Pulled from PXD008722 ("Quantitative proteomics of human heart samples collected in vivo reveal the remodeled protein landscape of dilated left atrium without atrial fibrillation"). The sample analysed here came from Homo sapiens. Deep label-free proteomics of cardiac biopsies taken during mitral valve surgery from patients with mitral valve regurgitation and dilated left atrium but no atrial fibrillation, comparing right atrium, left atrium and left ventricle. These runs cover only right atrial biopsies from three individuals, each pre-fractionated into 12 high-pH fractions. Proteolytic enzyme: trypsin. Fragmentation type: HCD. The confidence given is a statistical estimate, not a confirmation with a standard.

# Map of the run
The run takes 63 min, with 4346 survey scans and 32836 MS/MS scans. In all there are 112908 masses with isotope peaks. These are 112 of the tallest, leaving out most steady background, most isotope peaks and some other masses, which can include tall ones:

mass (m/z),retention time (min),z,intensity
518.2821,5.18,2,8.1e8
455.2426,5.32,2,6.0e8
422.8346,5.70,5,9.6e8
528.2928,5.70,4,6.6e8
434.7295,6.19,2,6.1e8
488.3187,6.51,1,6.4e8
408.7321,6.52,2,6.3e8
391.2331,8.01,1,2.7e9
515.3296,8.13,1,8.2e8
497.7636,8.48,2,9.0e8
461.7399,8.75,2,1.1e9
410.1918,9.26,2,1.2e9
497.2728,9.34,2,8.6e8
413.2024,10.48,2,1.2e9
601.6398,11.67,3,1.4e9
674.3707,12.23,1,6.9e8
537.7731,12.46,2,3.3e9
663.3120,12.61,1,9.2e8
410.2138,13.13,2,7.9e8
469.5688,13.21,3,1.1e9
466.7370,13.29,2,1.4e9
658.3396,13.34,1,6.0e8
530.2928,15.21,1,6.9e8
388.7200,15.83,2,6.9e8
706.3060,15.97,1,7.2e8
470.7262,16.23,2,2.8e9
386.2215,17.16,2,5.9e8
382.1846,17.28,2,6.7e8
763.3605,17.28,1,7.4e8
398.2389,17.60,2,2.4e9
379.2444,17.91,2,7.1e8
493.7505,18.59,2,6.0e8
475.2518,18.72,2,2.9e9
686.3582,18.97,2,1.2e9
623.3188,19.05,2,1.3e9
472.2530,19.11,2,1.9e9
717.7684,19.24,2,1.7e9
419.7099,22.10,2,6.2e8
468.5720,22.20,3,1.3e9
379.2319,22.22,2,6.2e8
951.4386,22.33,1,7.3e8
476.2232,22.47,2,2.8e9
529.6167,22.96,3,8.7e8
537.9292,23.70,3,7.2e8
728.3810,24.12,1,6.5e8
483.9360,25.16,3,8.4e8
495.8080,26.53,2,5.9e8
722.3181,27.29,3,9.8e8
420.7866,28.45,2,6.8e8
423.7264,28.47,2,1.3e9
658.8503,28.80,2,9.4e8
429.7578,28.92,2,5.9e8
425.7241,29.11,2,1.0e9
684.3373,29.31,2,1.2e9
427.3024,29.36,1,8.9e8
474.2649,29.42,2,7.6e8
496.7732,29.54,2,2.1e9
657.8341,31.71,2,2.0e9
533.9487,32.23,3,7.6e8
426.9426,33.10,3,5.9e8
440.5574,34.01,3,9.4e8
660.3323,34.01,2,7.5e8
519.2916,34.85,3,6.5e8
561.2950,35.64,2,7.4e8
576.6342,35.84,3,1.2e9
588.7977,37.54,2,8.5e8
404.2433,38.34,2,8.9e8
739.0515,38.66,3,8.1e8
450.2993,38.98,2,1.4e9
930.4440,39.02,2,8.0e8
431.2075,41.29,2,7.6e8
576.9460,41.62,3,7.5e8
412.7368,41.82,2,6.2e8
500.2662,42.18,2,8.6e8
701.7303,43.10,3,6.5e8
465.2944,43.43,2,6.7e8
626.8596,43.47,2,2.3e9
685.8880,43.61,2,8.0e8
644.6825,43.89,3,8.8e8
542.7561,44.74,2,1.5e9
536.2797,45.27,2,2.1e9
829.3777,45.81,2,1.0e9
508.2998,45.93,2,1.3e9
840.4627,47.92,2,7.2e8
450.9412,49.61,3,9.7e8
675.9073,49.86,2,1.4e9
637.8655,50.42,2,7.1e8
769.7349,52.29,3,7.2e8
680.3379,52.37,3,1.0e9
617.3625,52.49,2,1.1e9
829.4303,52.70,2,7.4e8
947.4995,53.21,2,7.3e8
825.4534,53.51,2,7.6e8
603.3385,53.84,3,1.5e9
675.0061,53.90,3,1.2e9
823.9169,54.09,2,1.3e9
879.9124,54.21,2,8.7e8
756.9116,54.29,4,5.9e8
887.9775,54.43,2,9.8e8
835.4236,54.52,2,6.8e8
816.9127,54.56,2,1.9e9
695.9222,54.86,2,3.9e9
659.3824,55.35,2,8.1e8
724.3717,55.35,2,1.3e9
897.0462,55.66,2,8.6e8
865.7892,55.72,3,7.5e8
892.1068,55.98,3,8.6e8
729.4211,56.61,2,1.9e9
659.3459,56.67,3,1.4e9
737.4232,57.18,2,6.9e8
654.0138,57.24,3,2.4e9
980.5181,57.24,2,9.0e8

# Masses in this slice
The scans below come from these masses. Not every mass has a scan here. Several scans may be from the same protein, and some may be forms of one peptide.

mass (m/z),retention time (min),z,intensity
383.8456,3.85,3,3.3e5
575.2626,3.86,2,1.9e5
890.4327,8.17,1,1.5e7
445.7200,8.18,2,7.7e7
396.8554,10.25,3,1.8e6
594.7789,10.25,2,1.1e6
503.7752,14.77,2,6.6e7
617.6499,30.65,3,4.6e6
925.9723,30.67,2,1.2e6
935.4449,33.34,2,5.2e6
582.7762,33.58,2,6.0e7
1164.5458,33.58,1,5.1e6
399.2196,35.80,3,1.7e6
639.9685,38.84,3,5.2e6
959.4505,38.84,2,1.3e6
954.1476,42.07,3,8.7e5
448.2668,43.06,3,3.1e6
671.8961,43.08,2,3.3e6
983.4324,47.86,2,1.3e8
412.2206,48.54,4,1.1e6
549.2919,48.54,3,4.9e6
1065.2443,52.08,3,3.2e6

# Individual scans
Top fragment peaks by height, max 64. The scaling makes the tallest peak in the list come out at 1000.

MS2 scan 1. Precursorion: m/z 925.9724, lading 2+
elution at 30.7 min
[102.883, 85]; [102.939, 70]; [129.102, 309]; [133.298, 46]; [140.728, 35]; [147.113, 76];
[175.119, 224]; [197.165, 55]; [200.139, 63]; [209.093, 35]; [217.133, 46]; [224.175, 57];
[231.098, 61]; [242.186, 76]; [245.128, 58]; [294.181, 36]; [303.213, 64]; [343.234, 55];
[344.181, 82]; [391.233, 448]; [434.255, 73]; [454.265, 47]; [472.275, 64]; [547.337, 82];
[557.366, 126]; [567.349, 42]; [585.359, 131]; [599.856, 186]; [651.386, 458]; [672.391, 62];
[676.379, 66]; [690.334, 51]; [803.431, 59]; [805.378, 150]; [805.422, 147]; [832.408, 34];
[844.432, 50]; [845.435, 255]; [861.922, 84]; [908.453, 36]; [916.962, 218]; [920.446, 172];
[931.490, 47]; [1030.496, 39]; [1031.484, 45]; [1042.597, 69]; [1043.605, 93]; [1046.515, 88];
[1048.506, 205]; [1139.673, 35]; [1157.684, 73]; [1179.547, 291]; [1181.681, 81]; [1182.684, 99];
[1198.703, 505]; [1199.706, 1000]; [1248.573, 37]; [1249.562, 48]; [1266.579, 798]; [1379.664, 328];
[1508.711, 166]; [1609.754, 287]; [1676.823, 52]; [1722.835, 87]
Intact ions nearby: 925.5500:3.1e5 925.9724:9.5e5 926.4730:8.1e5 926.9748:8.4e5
Putative peptide: KLTELSMQDEELMKR (confidence 99%)
Annotated peaks: 1266.579 is y(10); 1379.664 is y(11); 1179.547 is y(9); 1609.754 is y(13); 175.119 is y(1); 916.962 is p-H2O^2; 1048.506 is y(8); 920.446 is y(7); 1508.711 is y(12); 805.378 is y(13)^2; 805.422 is y(6); 585.359 is b(5); 557.366 is a(5); 1046.515 is b(9); 1722.835 is y(14); 861.922 is y(14)^2; 344.181 is internal LTE; 547.337 is y(4); 242.186 is b(2); 434.255 is y(3); 676.379 is y(5); 303.213 is y(2); 472.275 is b(4); 672.391 is b(6); 231.098 is internal TE; 803.431 is b(7); 224.175 is b(2)-H2O; 343.234 is b(3); 1676.823 is b(14); 690.334 is y(11)^2; 1249.562 is y(10)-NH3; 454.265 is b(4)-H2O; 931.490 is b(8); 1031.484 is y(8)-NH3; 567.349 is b(5)-H2O; 1030.496 is y(8)-H2O; 1248.573 is y(10)-H2O

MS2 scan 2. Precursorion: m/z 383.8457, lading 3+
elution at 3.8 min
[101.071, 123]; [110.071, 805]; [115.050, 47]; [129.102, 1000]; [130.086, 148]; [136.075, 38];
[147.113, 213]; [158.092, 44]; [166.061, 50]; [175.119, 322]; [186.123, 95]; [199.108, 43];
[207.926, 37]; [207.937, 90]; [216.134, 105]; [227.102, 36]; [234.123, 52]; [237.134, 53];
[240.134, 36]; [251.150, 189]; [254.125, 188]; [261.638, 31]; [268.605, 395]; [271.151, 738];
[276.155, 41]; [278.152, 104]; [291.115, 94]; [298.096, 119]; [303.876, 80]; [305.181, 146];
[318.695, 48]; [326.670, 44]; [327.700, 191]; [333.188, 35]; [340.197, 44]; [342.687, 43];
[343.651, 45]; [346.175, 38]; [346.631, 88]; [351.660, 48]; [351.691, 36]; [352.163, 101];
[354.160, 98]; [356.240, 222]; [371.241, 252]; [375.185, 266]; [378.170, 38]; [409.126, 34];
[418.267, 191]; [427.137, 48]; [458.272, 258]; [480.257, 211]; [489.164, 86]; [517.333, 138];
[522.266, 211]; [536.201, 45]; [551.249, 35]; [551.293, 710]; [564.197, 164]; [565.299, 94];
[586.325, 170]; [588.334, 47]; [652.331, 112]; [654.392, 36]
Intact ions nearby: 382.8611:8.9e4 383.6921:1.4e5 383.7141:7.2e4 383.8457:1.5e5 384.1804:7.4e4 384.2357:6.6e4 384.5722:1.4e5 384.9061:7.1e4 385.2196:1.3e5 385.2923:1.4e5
Putative peptide: HC[Carbamidomethyl]EHQSPVR (confidence 99%)
Annotated peaks: 110.071 is imm H; 175.119 is y(1); 458.272 is y(4); 371.241 is y(3); 586.325 is y(5); 564.197 is b(4); 101.071 is imm Q; 298.096 is b(2); 186.123 is y(3)^2; 346.631 is b(5)^2; 427.137 is b(3); 536.201 is a(4); 158.092 is y(1)-NH3; 378.170 is p-NH3^3; 409.126 is b(3)-H2O

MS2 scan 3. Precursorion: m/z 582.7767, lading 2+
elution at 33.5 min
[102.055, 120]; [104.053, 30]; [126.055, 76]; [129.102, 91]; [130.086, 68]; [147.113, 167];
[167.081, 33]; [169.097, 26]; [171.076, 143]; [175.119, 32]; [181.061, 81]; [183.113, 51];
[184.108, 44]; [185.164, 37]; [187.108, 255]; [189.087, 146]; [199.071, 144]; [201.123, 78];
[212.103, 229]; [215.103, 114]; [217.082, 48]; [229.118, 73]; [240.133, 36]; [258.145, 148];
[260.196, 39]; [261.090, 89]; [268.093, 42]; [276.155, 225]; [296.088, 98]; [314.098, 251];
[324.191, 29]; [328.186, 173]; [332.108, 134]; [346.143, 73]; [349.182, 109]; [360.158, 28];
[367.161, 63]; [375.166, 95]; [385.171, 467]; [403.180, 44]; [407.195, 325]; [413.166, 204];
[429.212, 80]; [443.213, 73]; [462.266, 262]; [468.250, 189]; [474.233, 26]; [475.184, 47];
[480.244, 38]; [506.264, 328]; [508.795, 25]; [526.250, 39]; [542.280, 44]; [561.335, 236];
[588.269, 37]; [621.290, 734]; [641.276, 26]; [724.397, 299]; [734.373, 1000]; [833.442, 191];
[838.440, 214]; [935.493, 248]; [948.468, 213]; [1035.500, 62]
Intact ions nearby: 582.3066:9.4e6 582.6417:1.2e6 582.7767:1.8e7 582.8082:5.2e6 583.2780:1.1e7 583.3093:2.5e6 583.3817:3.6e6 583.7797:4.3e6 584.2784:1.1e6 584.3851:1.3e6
Putative peptide: ESDVIDVMEK (confidence 99%)
Annotated peaks: 734.373 is y(6); 621.290 is y(5); 506.264 is y(4); 407.195 is y(3); 187.108 is internal DV-CO; 314.098 is b(3)-H2O; 276.155 is y(2); 948.468 is y(8); 413.166 is b(4)-H2O; 833.442 is y(7); 328.186 is internal DVI; 147.113 is y(1); 258.145 is y(2)-H2O; 189.087 is a(2); 199.071 is b(2)-H2O; 332.108 is b(3); 102.055 is a(1); 215.103 is internal DV; 129.102 is y(1)-H2O; 261.090 is internal ME; 201.123 is internal ID-CO; 229.118 is internal ID; 443.213 is internal DVID; 346.143 is internal DVM; 130.086 is y(1)-NH3; 1035.500 is y(9); 217.082 is b(2); 475.184 is internal DVME; 526.250 is b(5)-H2O; 104.053 is imm M; 360.158 is internal VME; 641.276 is b(6)-H2O

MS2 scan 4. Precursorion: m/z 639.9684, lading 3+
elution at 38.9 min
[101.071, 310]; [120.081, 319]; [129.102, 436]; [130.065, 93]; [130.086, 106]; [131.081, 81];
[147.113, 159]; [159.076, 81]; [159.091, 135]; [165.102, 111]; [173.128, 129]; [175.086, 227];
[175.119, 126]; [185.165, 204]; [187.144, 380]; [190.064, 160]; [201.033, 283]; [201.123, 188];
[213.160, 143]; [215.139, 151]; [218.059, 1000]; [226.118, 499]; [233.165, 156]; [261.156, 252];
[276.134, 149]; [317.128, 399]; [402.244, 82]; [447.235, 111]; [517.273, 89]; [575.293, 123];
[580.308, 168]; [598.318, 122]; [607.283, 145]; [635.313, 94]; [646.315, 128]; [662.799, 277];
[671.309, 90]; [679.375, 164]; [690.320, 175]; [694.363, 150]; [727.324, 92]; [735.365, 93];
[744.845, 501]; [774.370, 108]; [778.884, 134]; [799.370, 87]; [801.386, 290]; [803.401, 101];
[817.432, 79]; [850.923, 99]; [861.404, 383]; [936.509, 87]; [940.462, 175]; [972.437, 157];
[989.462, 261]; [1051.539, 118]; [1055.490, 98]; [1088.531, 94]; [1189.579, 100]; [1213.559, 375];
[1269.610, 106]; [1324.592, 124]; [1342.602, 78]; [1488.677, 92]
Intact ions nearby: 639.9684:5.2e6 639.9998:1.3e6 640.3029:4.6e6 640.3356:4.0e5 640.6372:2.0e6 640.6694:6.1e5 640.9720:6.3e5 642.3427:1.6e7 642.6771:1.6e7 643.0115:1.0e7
Putative peptide: GC[Carbamidomethyl]VIFQGTDHIDQWNK (confidence 99%)
Annotated peaks: 218.059 is b(2); 744.845 is y(12)^2; 129.102 is y(1)-H2O; 317.128 is b(3); 1213.559 is y(10); 120.081 is imm F; 101.071 is imm Q; 801.386 is y(13)^2; 662.799 is y(11)-NH3^2; 261.156 is y(2); 185.165 is internal VI-CO; 690.320 is y(5); 940.462 is y(7); 190.064 is a(2); 147.113 is y(1); 276.134 is internal FQ; 607.283 is y(10)^2; 213.160 is internal VI; 159.091 is imm W; 1324.592 is y(11)-NH3; 575.293 is y(4); 447.235 is y(3); 130.086 is y(1)-NH3; 803.401 is y(6); 850.923 is y(14)^2; 1055.490 is y(8); 727.324 is b(13)-H2O^2; 1488.677 is y(12); 671.309 is y(11)^2; 131.081 is y(2)^2
Probable second peptide in the scan: ASWSSLSM[Oxidation]DEKVELYR/3 at m/z 639.64, with 159.076 is b(2); 175.119 is y(1); 580.308 is y(4); 679.375 is y(5); 936.509 is y(7); 1051.539 is y(8)

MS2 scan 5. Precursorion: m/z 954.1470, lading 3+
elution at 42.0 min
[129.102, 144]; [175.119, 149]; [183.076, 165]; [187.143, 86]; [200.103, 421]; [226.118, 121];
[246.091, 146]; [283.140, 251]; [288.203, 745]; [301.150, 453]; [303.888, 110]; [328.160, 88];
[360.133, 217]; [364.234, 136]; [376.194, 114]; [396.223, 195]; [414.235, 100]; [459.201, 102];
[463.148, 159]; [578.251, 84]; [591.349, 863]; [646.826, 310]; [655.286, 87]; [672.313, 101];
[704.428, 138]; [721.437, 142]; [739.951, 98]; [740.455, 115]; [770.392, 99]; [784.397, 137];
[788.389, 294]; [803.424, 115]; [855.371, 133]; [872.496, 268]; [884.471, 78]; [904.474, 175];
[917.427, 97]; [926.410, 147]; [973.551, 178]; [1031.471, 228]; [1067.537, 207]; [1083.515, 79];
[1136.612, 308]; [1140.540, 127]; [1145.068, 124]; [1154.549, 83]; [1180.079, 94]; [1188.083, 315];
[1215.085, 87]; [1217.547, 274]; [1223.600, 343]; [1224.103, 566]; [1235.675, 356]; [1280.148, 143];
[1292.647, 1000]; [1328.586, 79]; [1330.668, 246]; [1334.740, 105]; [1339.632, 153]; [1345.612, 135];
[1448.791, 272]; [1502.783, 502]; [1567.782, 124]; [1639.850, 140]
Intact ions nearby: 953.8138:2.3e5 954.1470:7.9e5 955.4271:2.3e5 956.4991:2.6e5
Putative peptide: AQTLASNQDYKHPLPQYTSLAEDLR selected as M+1 (confidence 99%)
Annotated peaks: 1292.647 is y(11); 288.203 is y(2); 1224.103 is y(21)^2+i; 1502.783 is y(13); 301.150 is b(3); 200.103 is b(2); 1223.600 is y(21)^2; 1188.083 is y(20)^2; 646.826 is y(11)^2; 283.140 is b(3)-H2O; 1330.668 is y(23)^2; 1067.537 is y(9); 396.223 is b(4)-H2O; 904.474 is y(8); 183.076 is b(2)-NH3; 1339.632 is b(12)-H2O; 175.119 is y(1); 1280.148 is y(22)^2; 1639.850 is y(14); 784.397 is b(14)^2; 1567.782 is b(14); 226.118 is internal PQ; 803.424 is y(7); 414.235 is b(4); 1215.085 is y(21)-NH3^2; 884.471 is y(15)^2

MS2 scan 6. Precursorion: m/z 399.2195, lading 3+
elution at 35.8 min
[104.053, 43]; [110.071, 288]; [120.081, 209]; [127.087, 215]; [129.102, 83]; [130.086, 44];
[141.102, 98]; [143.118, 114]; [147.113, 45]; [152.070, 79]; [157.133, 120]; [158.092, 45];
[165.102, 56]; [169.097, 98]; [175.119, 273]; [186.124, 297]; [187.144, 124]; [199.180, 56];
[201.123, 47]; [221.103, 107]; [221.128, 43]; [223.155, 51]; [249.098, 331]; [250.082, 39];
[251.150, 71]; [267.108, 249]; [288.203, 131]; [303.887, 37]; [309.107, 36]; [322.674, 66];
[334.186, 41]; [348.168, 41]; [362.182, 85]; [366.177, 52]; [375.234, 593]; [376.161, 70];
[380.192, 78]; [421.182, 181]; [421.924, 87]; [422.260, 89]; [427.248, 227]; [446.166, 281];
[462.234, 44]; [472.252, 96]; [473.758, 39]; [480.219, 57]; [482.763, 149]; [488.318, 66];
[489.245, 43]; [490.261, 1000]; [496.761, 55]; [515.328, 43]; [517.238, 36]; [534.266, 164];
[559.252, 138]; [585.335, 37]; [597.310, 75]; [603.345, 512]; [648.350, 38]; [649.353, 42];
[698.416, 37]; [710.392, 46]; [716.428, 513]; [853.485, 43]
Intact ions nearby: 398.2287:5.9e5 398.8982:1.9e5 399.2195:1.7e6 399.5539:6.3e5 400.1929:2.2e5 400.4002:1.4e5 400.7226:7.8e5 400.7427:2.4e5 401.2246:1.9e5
Putative peptide: NVEHIIDSLR (confidence 99%)
Annotated peaks: 490.261 is y(4); 375.234 is y(3); 716.428 is y(6); 603.345 is y(5); 249.098 is internal EH-H2O; 186.124 is a(2); 110.071 is imm H; 175.119 is y(1); 267.108 is internal EH; 427.248 is y(7)^2; 482.763 is y(8)-H2O^2; 288.203 is y(2); 472.252 is y(4)-H2O; 362.182 is internal EHI-H2O; 380.192 is internal EHI; 251.150 is internal HI; 480.219 is b(4); 366.177 is internal VEH; 223.155 is internal HI-CO; 201.123 is internal SL; 158.092 is y(1)-NH3; 853.485 is y(7); 348.168 is internal VEH-H2O; 698.416 is y(6)-H2O; 585.335 is y(5)-H2O

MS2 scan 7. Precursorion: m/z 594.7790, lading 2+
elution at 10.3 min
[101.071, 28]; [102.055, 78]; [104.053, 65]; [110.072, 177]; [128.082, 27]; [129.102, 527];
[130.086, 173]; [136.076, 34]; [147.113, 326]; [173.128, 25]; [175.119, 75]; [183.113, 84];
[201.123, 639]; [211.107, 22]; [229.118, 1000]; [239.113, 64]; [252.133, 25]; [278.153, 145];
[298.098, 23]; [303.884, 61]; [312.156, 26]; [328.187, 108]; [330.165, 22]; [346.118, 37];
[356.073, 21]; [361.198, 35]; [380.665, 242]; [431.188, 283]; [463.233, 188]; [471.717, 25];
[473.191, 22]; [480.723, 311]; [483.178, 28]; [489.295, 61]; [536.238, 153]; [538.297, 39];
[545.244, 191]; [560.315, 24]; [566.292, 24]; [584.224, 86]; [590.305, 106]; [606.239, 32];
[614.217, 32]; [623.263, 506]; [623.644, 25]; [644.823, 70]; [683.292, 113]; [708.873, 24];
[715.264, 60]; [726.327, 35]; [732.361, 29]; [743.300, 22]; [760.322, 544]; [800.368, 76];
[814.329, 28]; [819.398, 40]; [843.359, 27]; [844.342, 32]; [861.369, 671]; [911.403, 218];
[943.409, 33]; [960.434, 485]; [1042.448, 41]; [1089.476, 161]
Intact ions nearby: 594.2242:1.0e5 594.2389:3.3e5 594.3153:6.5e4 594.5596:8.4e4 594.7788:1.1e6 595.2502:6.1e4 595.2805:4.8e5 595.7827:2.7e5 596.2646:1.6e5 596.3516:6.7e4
Putative peptide: VEVTHC[Carbamidomethyl]GQMK (confidence 99%)
Annotated peaks: 229.118 is b(2); 861.369 is y(7); 201.123 is a(2); 760.322 is y(6); 129.102 is y(1)-H2O; 623.263 is y(5); 960.434 is y(8); 147.113 is y(1); 480.723 is y(8)^2; 431.188 is y(7)^2; 380.665 is y(6)^2; 911.403 is b(8); 545.244 is y(9)^2; 463.233 is y(4); 110.072 is imm H; 130.086 is y(1)-NH3; 1089.476 is y(9); 536.238 is y(9)-H2O^2; 278.153 is y(2); 328.187 is b(3); 102.055 is imm E; 104.053 is imm M; 239.113 is internal TH; 1042.448 is b(9); 538.297 is a(5); 346.118 is internal C[Carbamidomethyl]GQ; 726.327 is b(6); 943.409 is y(8)-NH3; 606.239 is y(5)-NH3; 844.342 is y(7)-NH3; 101.071 is imm Q; 483.178 is internal HC[Carbamidomethyl]GQ; 843.359 is y(7)-H2O; 312.156 is internal EVT-H2O; 471.717 is y(8)-H2O^2; 566.292 is b(5); 298.098 is internal HC[Carbamidomethyl]; 211.107 is b(2)-H2O; 330.165 is internal EVT; 743.300 is y(6)-NH3

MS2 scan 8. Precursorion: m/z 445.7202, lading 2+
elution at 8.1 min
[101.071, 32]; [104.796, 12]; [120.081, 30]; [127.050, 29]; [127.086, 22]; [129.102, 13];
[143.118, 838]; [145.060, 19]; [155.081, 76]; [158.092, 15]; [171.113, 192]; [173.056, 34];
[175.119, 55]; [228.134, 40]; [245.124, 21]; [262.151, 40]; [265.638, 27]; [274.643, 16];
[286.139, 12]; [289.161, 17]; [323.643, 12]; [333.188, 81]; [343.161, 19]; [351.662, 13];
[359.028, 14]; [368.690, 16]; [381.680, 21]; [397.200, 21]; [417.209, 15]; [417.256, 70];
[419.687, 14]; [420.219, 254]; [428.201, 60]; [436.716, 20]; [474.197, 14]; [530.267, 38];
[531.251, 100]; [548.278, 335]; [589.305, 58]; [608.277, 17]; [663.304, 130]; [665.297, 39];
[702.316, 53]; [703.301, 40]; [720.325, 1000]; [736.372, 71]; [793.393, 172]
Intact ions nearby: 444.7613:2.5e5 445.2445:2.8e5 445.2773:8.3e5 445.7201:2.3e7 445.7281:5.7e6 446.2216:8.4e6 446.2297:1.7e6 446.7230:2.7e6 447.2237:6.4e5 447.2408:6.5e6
Putative peptide: GLGDQSASR (confidence 99%)
Annotated peaks: 720.325 is y(7); 143.118 is a(2); 548.278 is y(5); 420.219 is y(4); 171.113 is b(2); 663.304 is y(6); 531.251 is y(5)-NH3; 333.188 is y(3); 175.119 is y(1); 702.316 is y(7)-H2O; 228.134 is b(3); 262.151 is y(2); 703.301 is y(7)-NH3; 530.267 is y(5)-H2O; 173.056 is internal GD; 101.071 is imm Q; 265.638 is y(5)-H2O^2; 245.124 is y(2)-NH3; 436.716 is p-H2O^2; 145.060 is internal GD-CO; 343.161 is b(4); 274.643 is y(5)^2; 158.092 is y(1)-NH3; 417.209 is y(8)^2; 351.662 is y(7)-H2O^2; 323.643 is y(6)-NH3^2; 286.139 is internal LGD

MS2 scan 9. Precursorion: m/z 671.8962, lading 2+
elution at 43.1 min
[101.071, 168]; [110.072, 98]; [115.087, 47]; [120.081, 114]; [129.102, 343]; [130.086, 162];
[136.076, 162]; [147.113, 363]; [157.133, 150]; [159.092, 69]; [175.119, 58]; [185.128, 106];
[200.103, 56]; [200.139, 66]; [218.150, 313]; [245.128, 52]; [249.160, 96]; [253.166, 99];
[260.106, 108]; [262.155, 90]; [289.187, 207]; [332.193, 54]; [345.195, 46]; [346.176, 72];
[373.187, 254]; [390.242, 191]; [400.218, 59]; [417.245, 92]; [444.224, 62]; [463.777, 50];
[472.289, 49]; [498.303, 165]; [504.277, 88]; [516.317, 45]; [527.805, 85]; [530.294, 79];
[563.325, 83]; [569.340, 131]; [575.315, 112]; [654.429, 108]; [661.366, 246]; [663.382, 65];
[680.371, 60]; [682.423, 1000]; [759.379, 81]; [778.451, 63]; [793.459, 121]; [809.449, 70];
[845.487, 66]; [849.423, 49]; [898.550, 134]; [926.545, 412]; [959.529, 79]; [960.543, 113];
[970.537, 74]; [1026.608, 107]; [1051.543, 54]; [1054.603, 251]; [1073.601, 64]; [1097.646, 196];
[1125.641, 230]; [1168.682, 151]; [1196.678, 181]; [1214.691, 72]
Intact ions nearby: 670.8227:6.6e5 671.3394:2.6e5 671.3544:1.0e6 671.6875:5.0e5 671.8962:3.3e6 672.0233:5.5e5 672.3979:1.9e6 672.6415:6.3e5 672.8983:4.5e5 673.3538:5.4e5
Putative peptide: LRLDALPFQAAK (confidence 99%)
Annotated peaks: 682.423 is b(6); 926.545 is b(8); 147.113 is y(1); 129.102 is y(1)-H2O; 218.150 is y(2); 373.187 is internal PFQ; 1054.603 is b(9); 661.366 is y(6); 1125.641 is b(10); 289.187 is y(3); 1097.646 is a(10); 390.242 is b(7)^2; 1196.678 is b(11); 101.071 is imm Q; 498.303 is b(4); 130.086 is y(1)-NH3; 1168.682 is a(11); 157.133 is internal AL-CO; 898.550 is a(8); 569.340 is b(5); 120.081 is imm F; 654.429 is a(6); 1026.608 is a(9); 185.128 is internal AL; 253.166 is b(2)-NH3; 417.245 is y(4); 527.805 is b(9)^2; 563.325 is b(10)^2; 845.487 is y(8); 200.139 is y(2)-H2O; 663.382 is p-NH3^2; 1073.601 is y(10); 444.224 is internal PFQA; 400.218 is y(4)-NH3; 200.103 is internal QA; 245.128 is internal PF; 463.777 is b(8)^2

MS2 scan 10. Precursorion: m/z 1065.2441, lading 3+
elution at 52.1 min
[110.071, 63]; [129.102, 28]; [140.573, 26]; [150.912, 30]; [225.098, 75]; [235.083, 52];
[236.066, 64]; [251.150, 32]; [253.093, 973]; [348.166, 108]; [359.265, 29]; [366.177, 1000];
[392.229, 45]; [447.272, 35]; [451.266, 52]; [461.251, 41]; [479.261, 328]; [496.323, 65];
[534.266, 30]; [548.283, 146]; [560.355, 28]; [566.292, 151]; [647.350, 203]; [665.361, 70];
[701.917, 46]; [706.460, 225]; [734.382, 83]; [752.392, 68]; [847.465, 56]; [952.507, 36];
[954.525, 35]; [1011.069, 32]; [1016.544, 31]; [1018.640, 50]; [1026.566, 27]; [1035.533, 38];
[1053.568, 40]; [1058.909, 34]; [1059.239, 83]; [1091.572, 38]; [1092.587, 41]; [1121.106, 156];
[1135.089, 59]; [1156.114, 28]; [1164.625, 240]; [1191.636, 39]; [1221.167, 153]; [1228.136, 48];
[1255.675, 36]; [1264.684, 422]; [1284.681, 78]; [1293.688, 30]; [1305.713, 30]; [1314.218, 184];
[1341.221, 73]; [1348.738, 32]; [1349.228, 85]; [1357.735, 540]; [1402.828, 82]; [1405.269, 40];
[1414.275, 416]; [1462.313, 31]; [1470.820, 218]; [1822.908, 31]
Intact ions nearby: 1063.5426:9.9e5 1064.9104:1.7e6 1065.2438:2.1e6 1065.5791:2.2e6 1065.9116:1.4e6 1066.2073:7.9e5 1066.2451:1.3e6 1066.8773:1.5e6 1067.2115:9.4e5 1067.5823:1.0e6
Putative peptide: DHLLSVSLSGYINYLDRNNPSKPLHVIK selected as M+1 (confidence 99%)
Annotated peaks: 366.177 is b(3); 253.093 is b(2); 1357.735 is y(24)^2; 1264.684 is y(22)^2; 1414.275 is y(25)^2; 479.261 is b(4); 1164.625 is y(20)^2; 706.460 is y(6); 1470.820 is y(26)^2; 647.350 is b(6)-H2O; 1314.218 is y(23)^2; 1121.106 is y(19)^2; 1221.167 is y(21)^2; 566.292 is b(5); 548.283 is b(5)-H2O; 348.166 is b(3)-H2O; 734.382 is b(7)-H2O; 1059.239 is p-NH3^3; 1402.828 is y(12); 225.098 is a(2); 665.361 is b(6); 752.392 is b(7); 496.323 is y(4); 110.071 is imm H; 847.465 is b(8)-H2O; 235.083 is b(2)-H2O; 451.266 is a(4); 1018.640 is y(9); 701.917 is y(12)^2; 461.251 is b(4)-H2O; 1405.269 is y(25)-H2O^2; 1255.675 is y(22)-H2O^2; 952.507 is b(9); 447.272 is internal PLHV; 954.525 is y(16)^2; 1058.909 is p-H2O^3; 1011.069 is y(17)^2; 1348.738 is y(24)-H2O^2; 251.150 is internal HL; 1462.313 is y(26)-NH3^2; 1305.713 is y(23)-NH3^2; 359.265 is y(3); 129.102 is y(1)-H2O; 1156.114 is y(20)-NH3^2; 560.355 is internal PLHVI; 1026.566 is y(27)^3

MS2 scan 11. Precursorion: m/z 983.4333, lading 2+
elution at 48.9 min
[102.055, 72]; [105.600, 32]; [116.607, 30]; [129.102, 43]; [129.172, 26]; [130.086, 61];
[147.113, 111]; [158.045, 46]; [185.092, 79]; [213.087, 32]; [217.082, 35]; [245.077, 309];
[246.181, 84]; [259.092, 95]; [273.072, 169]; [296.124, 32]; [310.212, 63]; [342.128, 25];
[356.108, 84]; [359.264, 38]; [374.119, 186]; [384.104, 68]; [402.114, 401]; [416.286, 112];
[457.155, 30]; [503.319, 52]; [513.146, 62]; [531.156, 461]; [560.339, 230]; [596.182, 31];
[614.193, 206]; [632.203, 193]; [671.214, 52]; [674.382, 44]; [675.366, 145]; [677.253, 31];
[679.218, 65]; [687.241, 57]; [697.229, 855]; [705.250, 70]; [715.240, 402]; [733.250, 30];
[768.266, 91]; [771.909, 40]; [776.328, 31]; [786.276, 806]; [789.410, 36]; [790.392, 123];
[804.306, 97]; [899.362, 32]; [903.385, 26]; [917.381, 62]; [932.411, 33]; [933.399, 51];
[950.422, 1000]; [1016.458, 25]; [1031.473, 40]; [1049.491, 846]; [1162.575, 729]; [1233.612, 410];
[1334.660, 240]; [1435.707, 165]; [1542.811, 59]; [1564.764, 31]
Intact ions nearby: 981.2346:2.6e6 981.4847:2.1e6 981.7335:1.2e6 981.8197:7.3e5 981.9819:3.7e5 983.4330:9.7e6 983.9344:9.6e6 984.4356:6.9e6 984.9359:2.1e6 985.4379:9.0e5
Putative peptide: no confident match

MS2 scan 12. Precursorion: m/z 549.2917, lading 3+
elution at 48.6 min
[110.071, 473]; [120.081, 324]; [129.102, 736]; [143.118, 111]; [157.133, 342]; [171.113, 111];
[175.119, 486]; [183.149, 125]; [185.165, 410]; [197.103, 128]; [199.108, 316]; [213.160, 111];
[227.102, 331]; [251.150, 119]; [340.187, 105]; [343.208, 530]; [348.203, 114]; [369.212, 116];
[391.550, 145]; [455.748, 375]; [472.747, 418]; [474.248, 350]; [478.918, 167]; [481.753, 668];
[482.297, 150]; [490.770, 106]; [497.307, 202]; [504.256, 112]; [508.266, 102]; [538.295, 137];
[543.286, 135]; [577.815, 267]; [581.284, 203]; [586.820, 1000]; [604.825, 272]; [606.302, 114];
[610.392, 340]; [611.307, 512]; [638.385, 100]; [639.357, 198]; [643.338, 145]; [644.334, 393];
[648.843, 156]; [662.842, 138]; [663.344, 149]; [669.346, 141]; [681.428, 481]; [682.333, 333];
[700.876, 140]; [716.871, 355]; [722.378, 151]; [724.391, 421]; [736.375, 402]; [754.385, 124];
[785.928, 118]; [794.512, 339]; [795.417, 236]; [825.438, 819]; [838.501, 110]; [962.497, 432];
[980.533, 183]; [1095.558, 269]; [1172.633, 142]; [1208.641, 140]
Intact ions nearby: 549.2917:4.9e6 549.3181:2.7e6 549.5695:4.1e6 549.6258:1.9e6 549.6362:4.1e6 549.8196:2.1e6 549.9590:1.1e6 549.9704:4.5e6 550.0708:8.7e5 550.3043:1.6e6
Putative peptide: GRFFLDRDGFLFR (confidence 90%); alternatively GRFFIDRDGFLFR (confidence 10%)
Annotated peaks (best match): 175.119 is y(1); 736.375 is b(6); 455.748 is y(7)^2; 716.871 is y(11)^2; 120.081 is imm F; 639.357 is y(5); 663.344 is b(11)^2+i; 643.338 is y(10)^2; 662.842 is b(11)^2; 543.286 is p-H2O^3; 197.103 is b(2)-NH3; 754.385 is y(6); 606.302 is b(10)^2; 504.256 is b(8)^2; 508.266 is b(4)

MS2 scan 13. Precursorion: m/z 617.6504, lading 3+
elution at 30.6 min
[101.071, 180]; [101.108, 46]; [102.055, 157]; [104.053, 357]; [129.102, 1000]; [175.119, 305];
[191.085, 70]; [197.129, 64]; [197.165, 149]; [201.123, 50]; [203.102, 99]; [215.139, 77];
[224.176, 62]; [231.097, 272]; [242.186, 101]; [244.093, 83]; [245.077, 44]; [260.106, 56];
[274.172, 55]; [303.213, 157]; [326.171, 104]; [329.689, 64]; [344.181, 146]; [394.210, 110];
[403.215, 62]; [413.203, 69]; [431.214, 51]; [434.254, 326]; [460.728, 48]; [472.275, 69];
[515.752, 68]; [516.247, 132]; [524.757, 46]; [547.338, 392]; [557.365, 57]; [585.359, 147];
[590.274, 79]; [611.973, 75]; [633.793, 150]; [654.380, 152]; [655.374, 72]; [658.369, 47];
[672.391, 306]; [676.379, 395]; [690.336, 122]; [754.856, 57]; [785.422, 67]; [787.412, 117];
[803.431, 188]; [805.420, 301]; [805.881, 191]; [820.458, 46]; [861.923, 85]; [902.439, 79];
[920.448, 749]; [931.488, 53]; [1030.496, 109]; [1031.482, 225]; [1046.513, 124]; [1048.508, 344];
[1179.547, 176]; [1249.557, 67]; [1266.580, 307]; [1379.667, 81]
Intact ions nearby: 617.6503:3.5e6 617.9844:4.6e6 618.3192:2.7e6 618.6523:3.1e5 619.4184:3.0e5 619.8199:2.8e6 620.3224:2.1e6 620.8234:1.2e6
The same neutral mass as scan 1, in a different charge state and at about the same time. Shared peaks include scan 1's y(6), y(7), y(8), y(9), y(10), y(11), y(11)^2 and y(14)^2.
Putative peptide: KLTELSMQDEELMKR (confidence 99%)
Annotated peaks: 920.448 is y(7); 676.379 is y(5); 547.338 is y(4); 104.053 is imm M; 1048.508 is y(8); 434.254 is y(3); 1266.580 is y(10); 672.391 is b(6); 175.119 is y(1); 805.420 is y(6); 231.097 is internal TE; 1031.482 is y(8)-NH3; 803.431 is b(7); 101.071 is imm Q; 1179.547 is y(9); 102.055 is imm E; 303.213 is y(2); 654.380 is b(6)-H2O; 633.793 is y(10)^2; 585.359 is b(5); 344.181 is internal LTE; 516.247 is y(8)-NH3^2; 1046.513 is b(9); 690.336 is y(11)^2; 787.412 is y(6)-H2O; 394.210 is y(6)-H2O^2; 1030.496 is y(8)-H2O; 326.171 is internal LTE-H2O; 242.186 is b(2); 203.102 is internal TE-CO; 861.923 is y(14)^2; 244.093 is internal QD; 1379.667 is y(11); 590.274 is y(9)^2; 902.439 is y(7)-H2O; 215.139 is internal LT; 611.973 is p-NH3^3; 472.275 is b(4); 515.752 is y(8)-H2O^2; 1249.557 is y(10)-NH3; 785.422 is b(7)-H2O; 329.689 is y(5)-H2O^2; 197.129 is internal LT-H2O; 224.176 is b(2)-H2O; 403.215 is y(6)^2; 754.856 is y(12)^2; 557.365 is a(5); 260.106 is internal MQ; 274.172 is y(4)^2; 931.488 is b(8); 431.214 is internal TELS; 201.123 is internal LS; 460.728 is y(7)^2; 658.369 is y(5)-H2O; 524.757 is y(8)^2; 101.108 is a(1); 245.077 is internal DE

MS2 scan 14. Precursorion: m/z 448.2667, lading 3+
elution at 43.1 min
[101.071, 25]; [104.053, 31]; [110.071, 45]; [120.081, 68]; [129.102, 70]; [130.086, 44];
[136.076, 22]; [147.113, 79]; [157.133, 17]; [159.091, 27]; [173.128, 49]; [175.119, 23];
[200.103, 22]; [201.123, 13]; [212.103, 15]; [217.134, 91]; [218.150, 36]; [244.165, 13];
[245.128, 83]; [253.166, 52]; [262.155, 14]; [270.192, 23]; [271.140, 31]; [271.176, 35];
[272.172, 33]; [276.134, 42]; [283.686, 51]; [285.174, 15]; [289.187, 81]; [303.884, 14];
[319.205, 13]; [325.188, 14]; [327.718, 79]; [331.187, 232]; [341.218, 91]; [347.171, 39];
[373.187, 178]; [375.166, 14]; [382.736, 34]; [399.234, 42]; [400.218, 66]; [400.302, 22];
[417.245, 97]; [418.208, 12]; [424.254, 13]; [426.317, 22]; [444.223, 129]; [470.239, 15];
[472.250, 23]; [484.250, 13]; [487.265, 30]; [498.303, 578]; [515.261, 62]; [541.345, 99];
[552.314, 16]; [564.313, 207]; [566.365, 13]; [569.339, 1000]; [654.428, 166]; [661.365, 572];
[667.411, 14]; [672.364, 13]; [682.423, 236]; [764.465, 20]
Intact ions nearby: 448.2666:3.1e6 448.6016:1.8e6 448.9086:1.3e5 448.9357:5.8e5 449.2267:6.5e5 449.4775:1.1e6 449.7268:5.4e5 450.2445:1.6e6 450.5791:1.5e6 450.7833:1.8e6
Same neutral mass as scan 9, in a different charge state and at about the same time. Recurring here: that scan's b(4), b(5), b(6), y(1), y(2), y(3), y(4) and y(6).
Putative peptide: LRLDALPFQAAK (confidence 99%)
Annotated peaks: 569.339 is b(5); 498.303 is b(4); 661.365 is y(6); 682.423 is b(6); 331.187 is y(6)^2; 564.313 is y(5); 373.187 is internal PFQ; 654.428 is a(6); 444.223 is internal PFQA; 541.345 is a(5); 417.245 is y(4); 217.134 is internal PF-CO; 245.128 is internal PF; 289.187 is y(3); 147.113 is y(1); 129.102 is y(1)-H2O; 120.081 is imm F; 400.218 is y(4)-NH3; 515.261 is internal PFQAA; 253.166 is b(2)-NH3; 130.086 is y(1)-NH3; 399.234 is y(4)-H2O; 276.134 is internal FQ; 347.171 is internal FQA; 218.150 is y(2); 271.176 is y(3)-H2O; 271.140 is internal QAA; 101.071 is imm Q; 472.250 is y(9)-NH3^2; 270.192 is b(2); 200.103 is internal QA; 552.314 is b(5)-NH3; 285.174 is b(5)^2; 201.123 is y(2)-NH3; 418.208 is internal FQAA

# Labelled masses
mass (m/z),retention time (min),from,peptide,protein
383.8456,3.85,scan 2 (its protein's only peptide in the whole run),HC[Carbamidomethyl]EHQSPVR,USP30 (rests on one peptide)
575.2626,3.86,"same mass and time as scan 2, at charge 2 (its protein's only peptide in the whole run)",HC[Carbamidomethyl]EHQSPVR,USP30 (rests on one peptide)
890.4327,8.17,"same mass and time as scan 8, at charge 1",GLGDQSASR,SORBS2
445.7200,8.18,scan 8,GLGDQSASR,SORBS2
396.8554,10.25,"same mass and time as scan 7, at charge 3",VEVTHC[Carbamidomethyl]GQMK,AGO4 (or a close relative)
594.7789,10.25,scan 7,VEVTHC[Carbamidomethyl]GQMK,AGO4 (or a close relative)
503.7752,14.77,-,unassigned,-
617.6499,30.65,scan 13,KLTELSMQDEELMKR,TIMM10
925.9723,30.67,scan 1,KLTELSMQDEELMKR,TIMM10
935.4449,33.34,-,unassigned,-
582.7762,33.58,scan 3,ESDVIDVMEK,SORBS2
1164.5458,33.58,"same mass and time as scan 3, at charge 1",ESDVIDVMEK,SORBS2
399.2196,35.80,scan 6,NVEHIIDSLR,NADK2
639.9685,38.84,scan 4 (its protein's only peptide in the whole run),GC[Carbamidomethyl]VIFQGTDHIDQWNK,MAPK9 (rests on one peptide)
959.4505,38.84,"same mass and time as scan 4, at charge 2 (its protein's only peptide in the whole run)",GC[Carbamidomethyl]VIFQGTDHIDQWNK,MAPK9 (rests on one peptide)
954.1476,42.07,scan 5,AQTLASNQDYKHPLPQYTSLAEDLR selected as M+1,NRAP
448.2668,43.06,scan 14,LRLDALPFQAAK,NRAP
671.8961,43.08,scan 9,LRLDALPFQAAK,NRAP
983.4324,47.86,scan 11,unassigned,-
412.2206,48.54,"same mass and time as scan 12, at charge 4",GRFFLDRDGFLFR,KCTD12 (or a close relative)
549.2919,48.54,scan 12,GRFFLDRDGFLFR,KCTD12 (or a close relative)
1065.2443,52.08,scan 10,DHLLSVSLSGYINYLDRNNPSKPLHVIK selected as M+1,WDR1

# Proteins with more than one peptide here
- Scans 3 and 8: 2 peptides of Sorbin and SH3 domain-containing protein 2 (SORBS2, O94875). These scans cover residues 268-276 and 1064-1073 of its 1100 residues.
- Scans 5, 9 and 14: 2 peptides of Nebulin-related-anchoring protein (NRAP, Q86VF7). These scans cover residues 1043-1054 and 1129-1153 of its 1730 residues.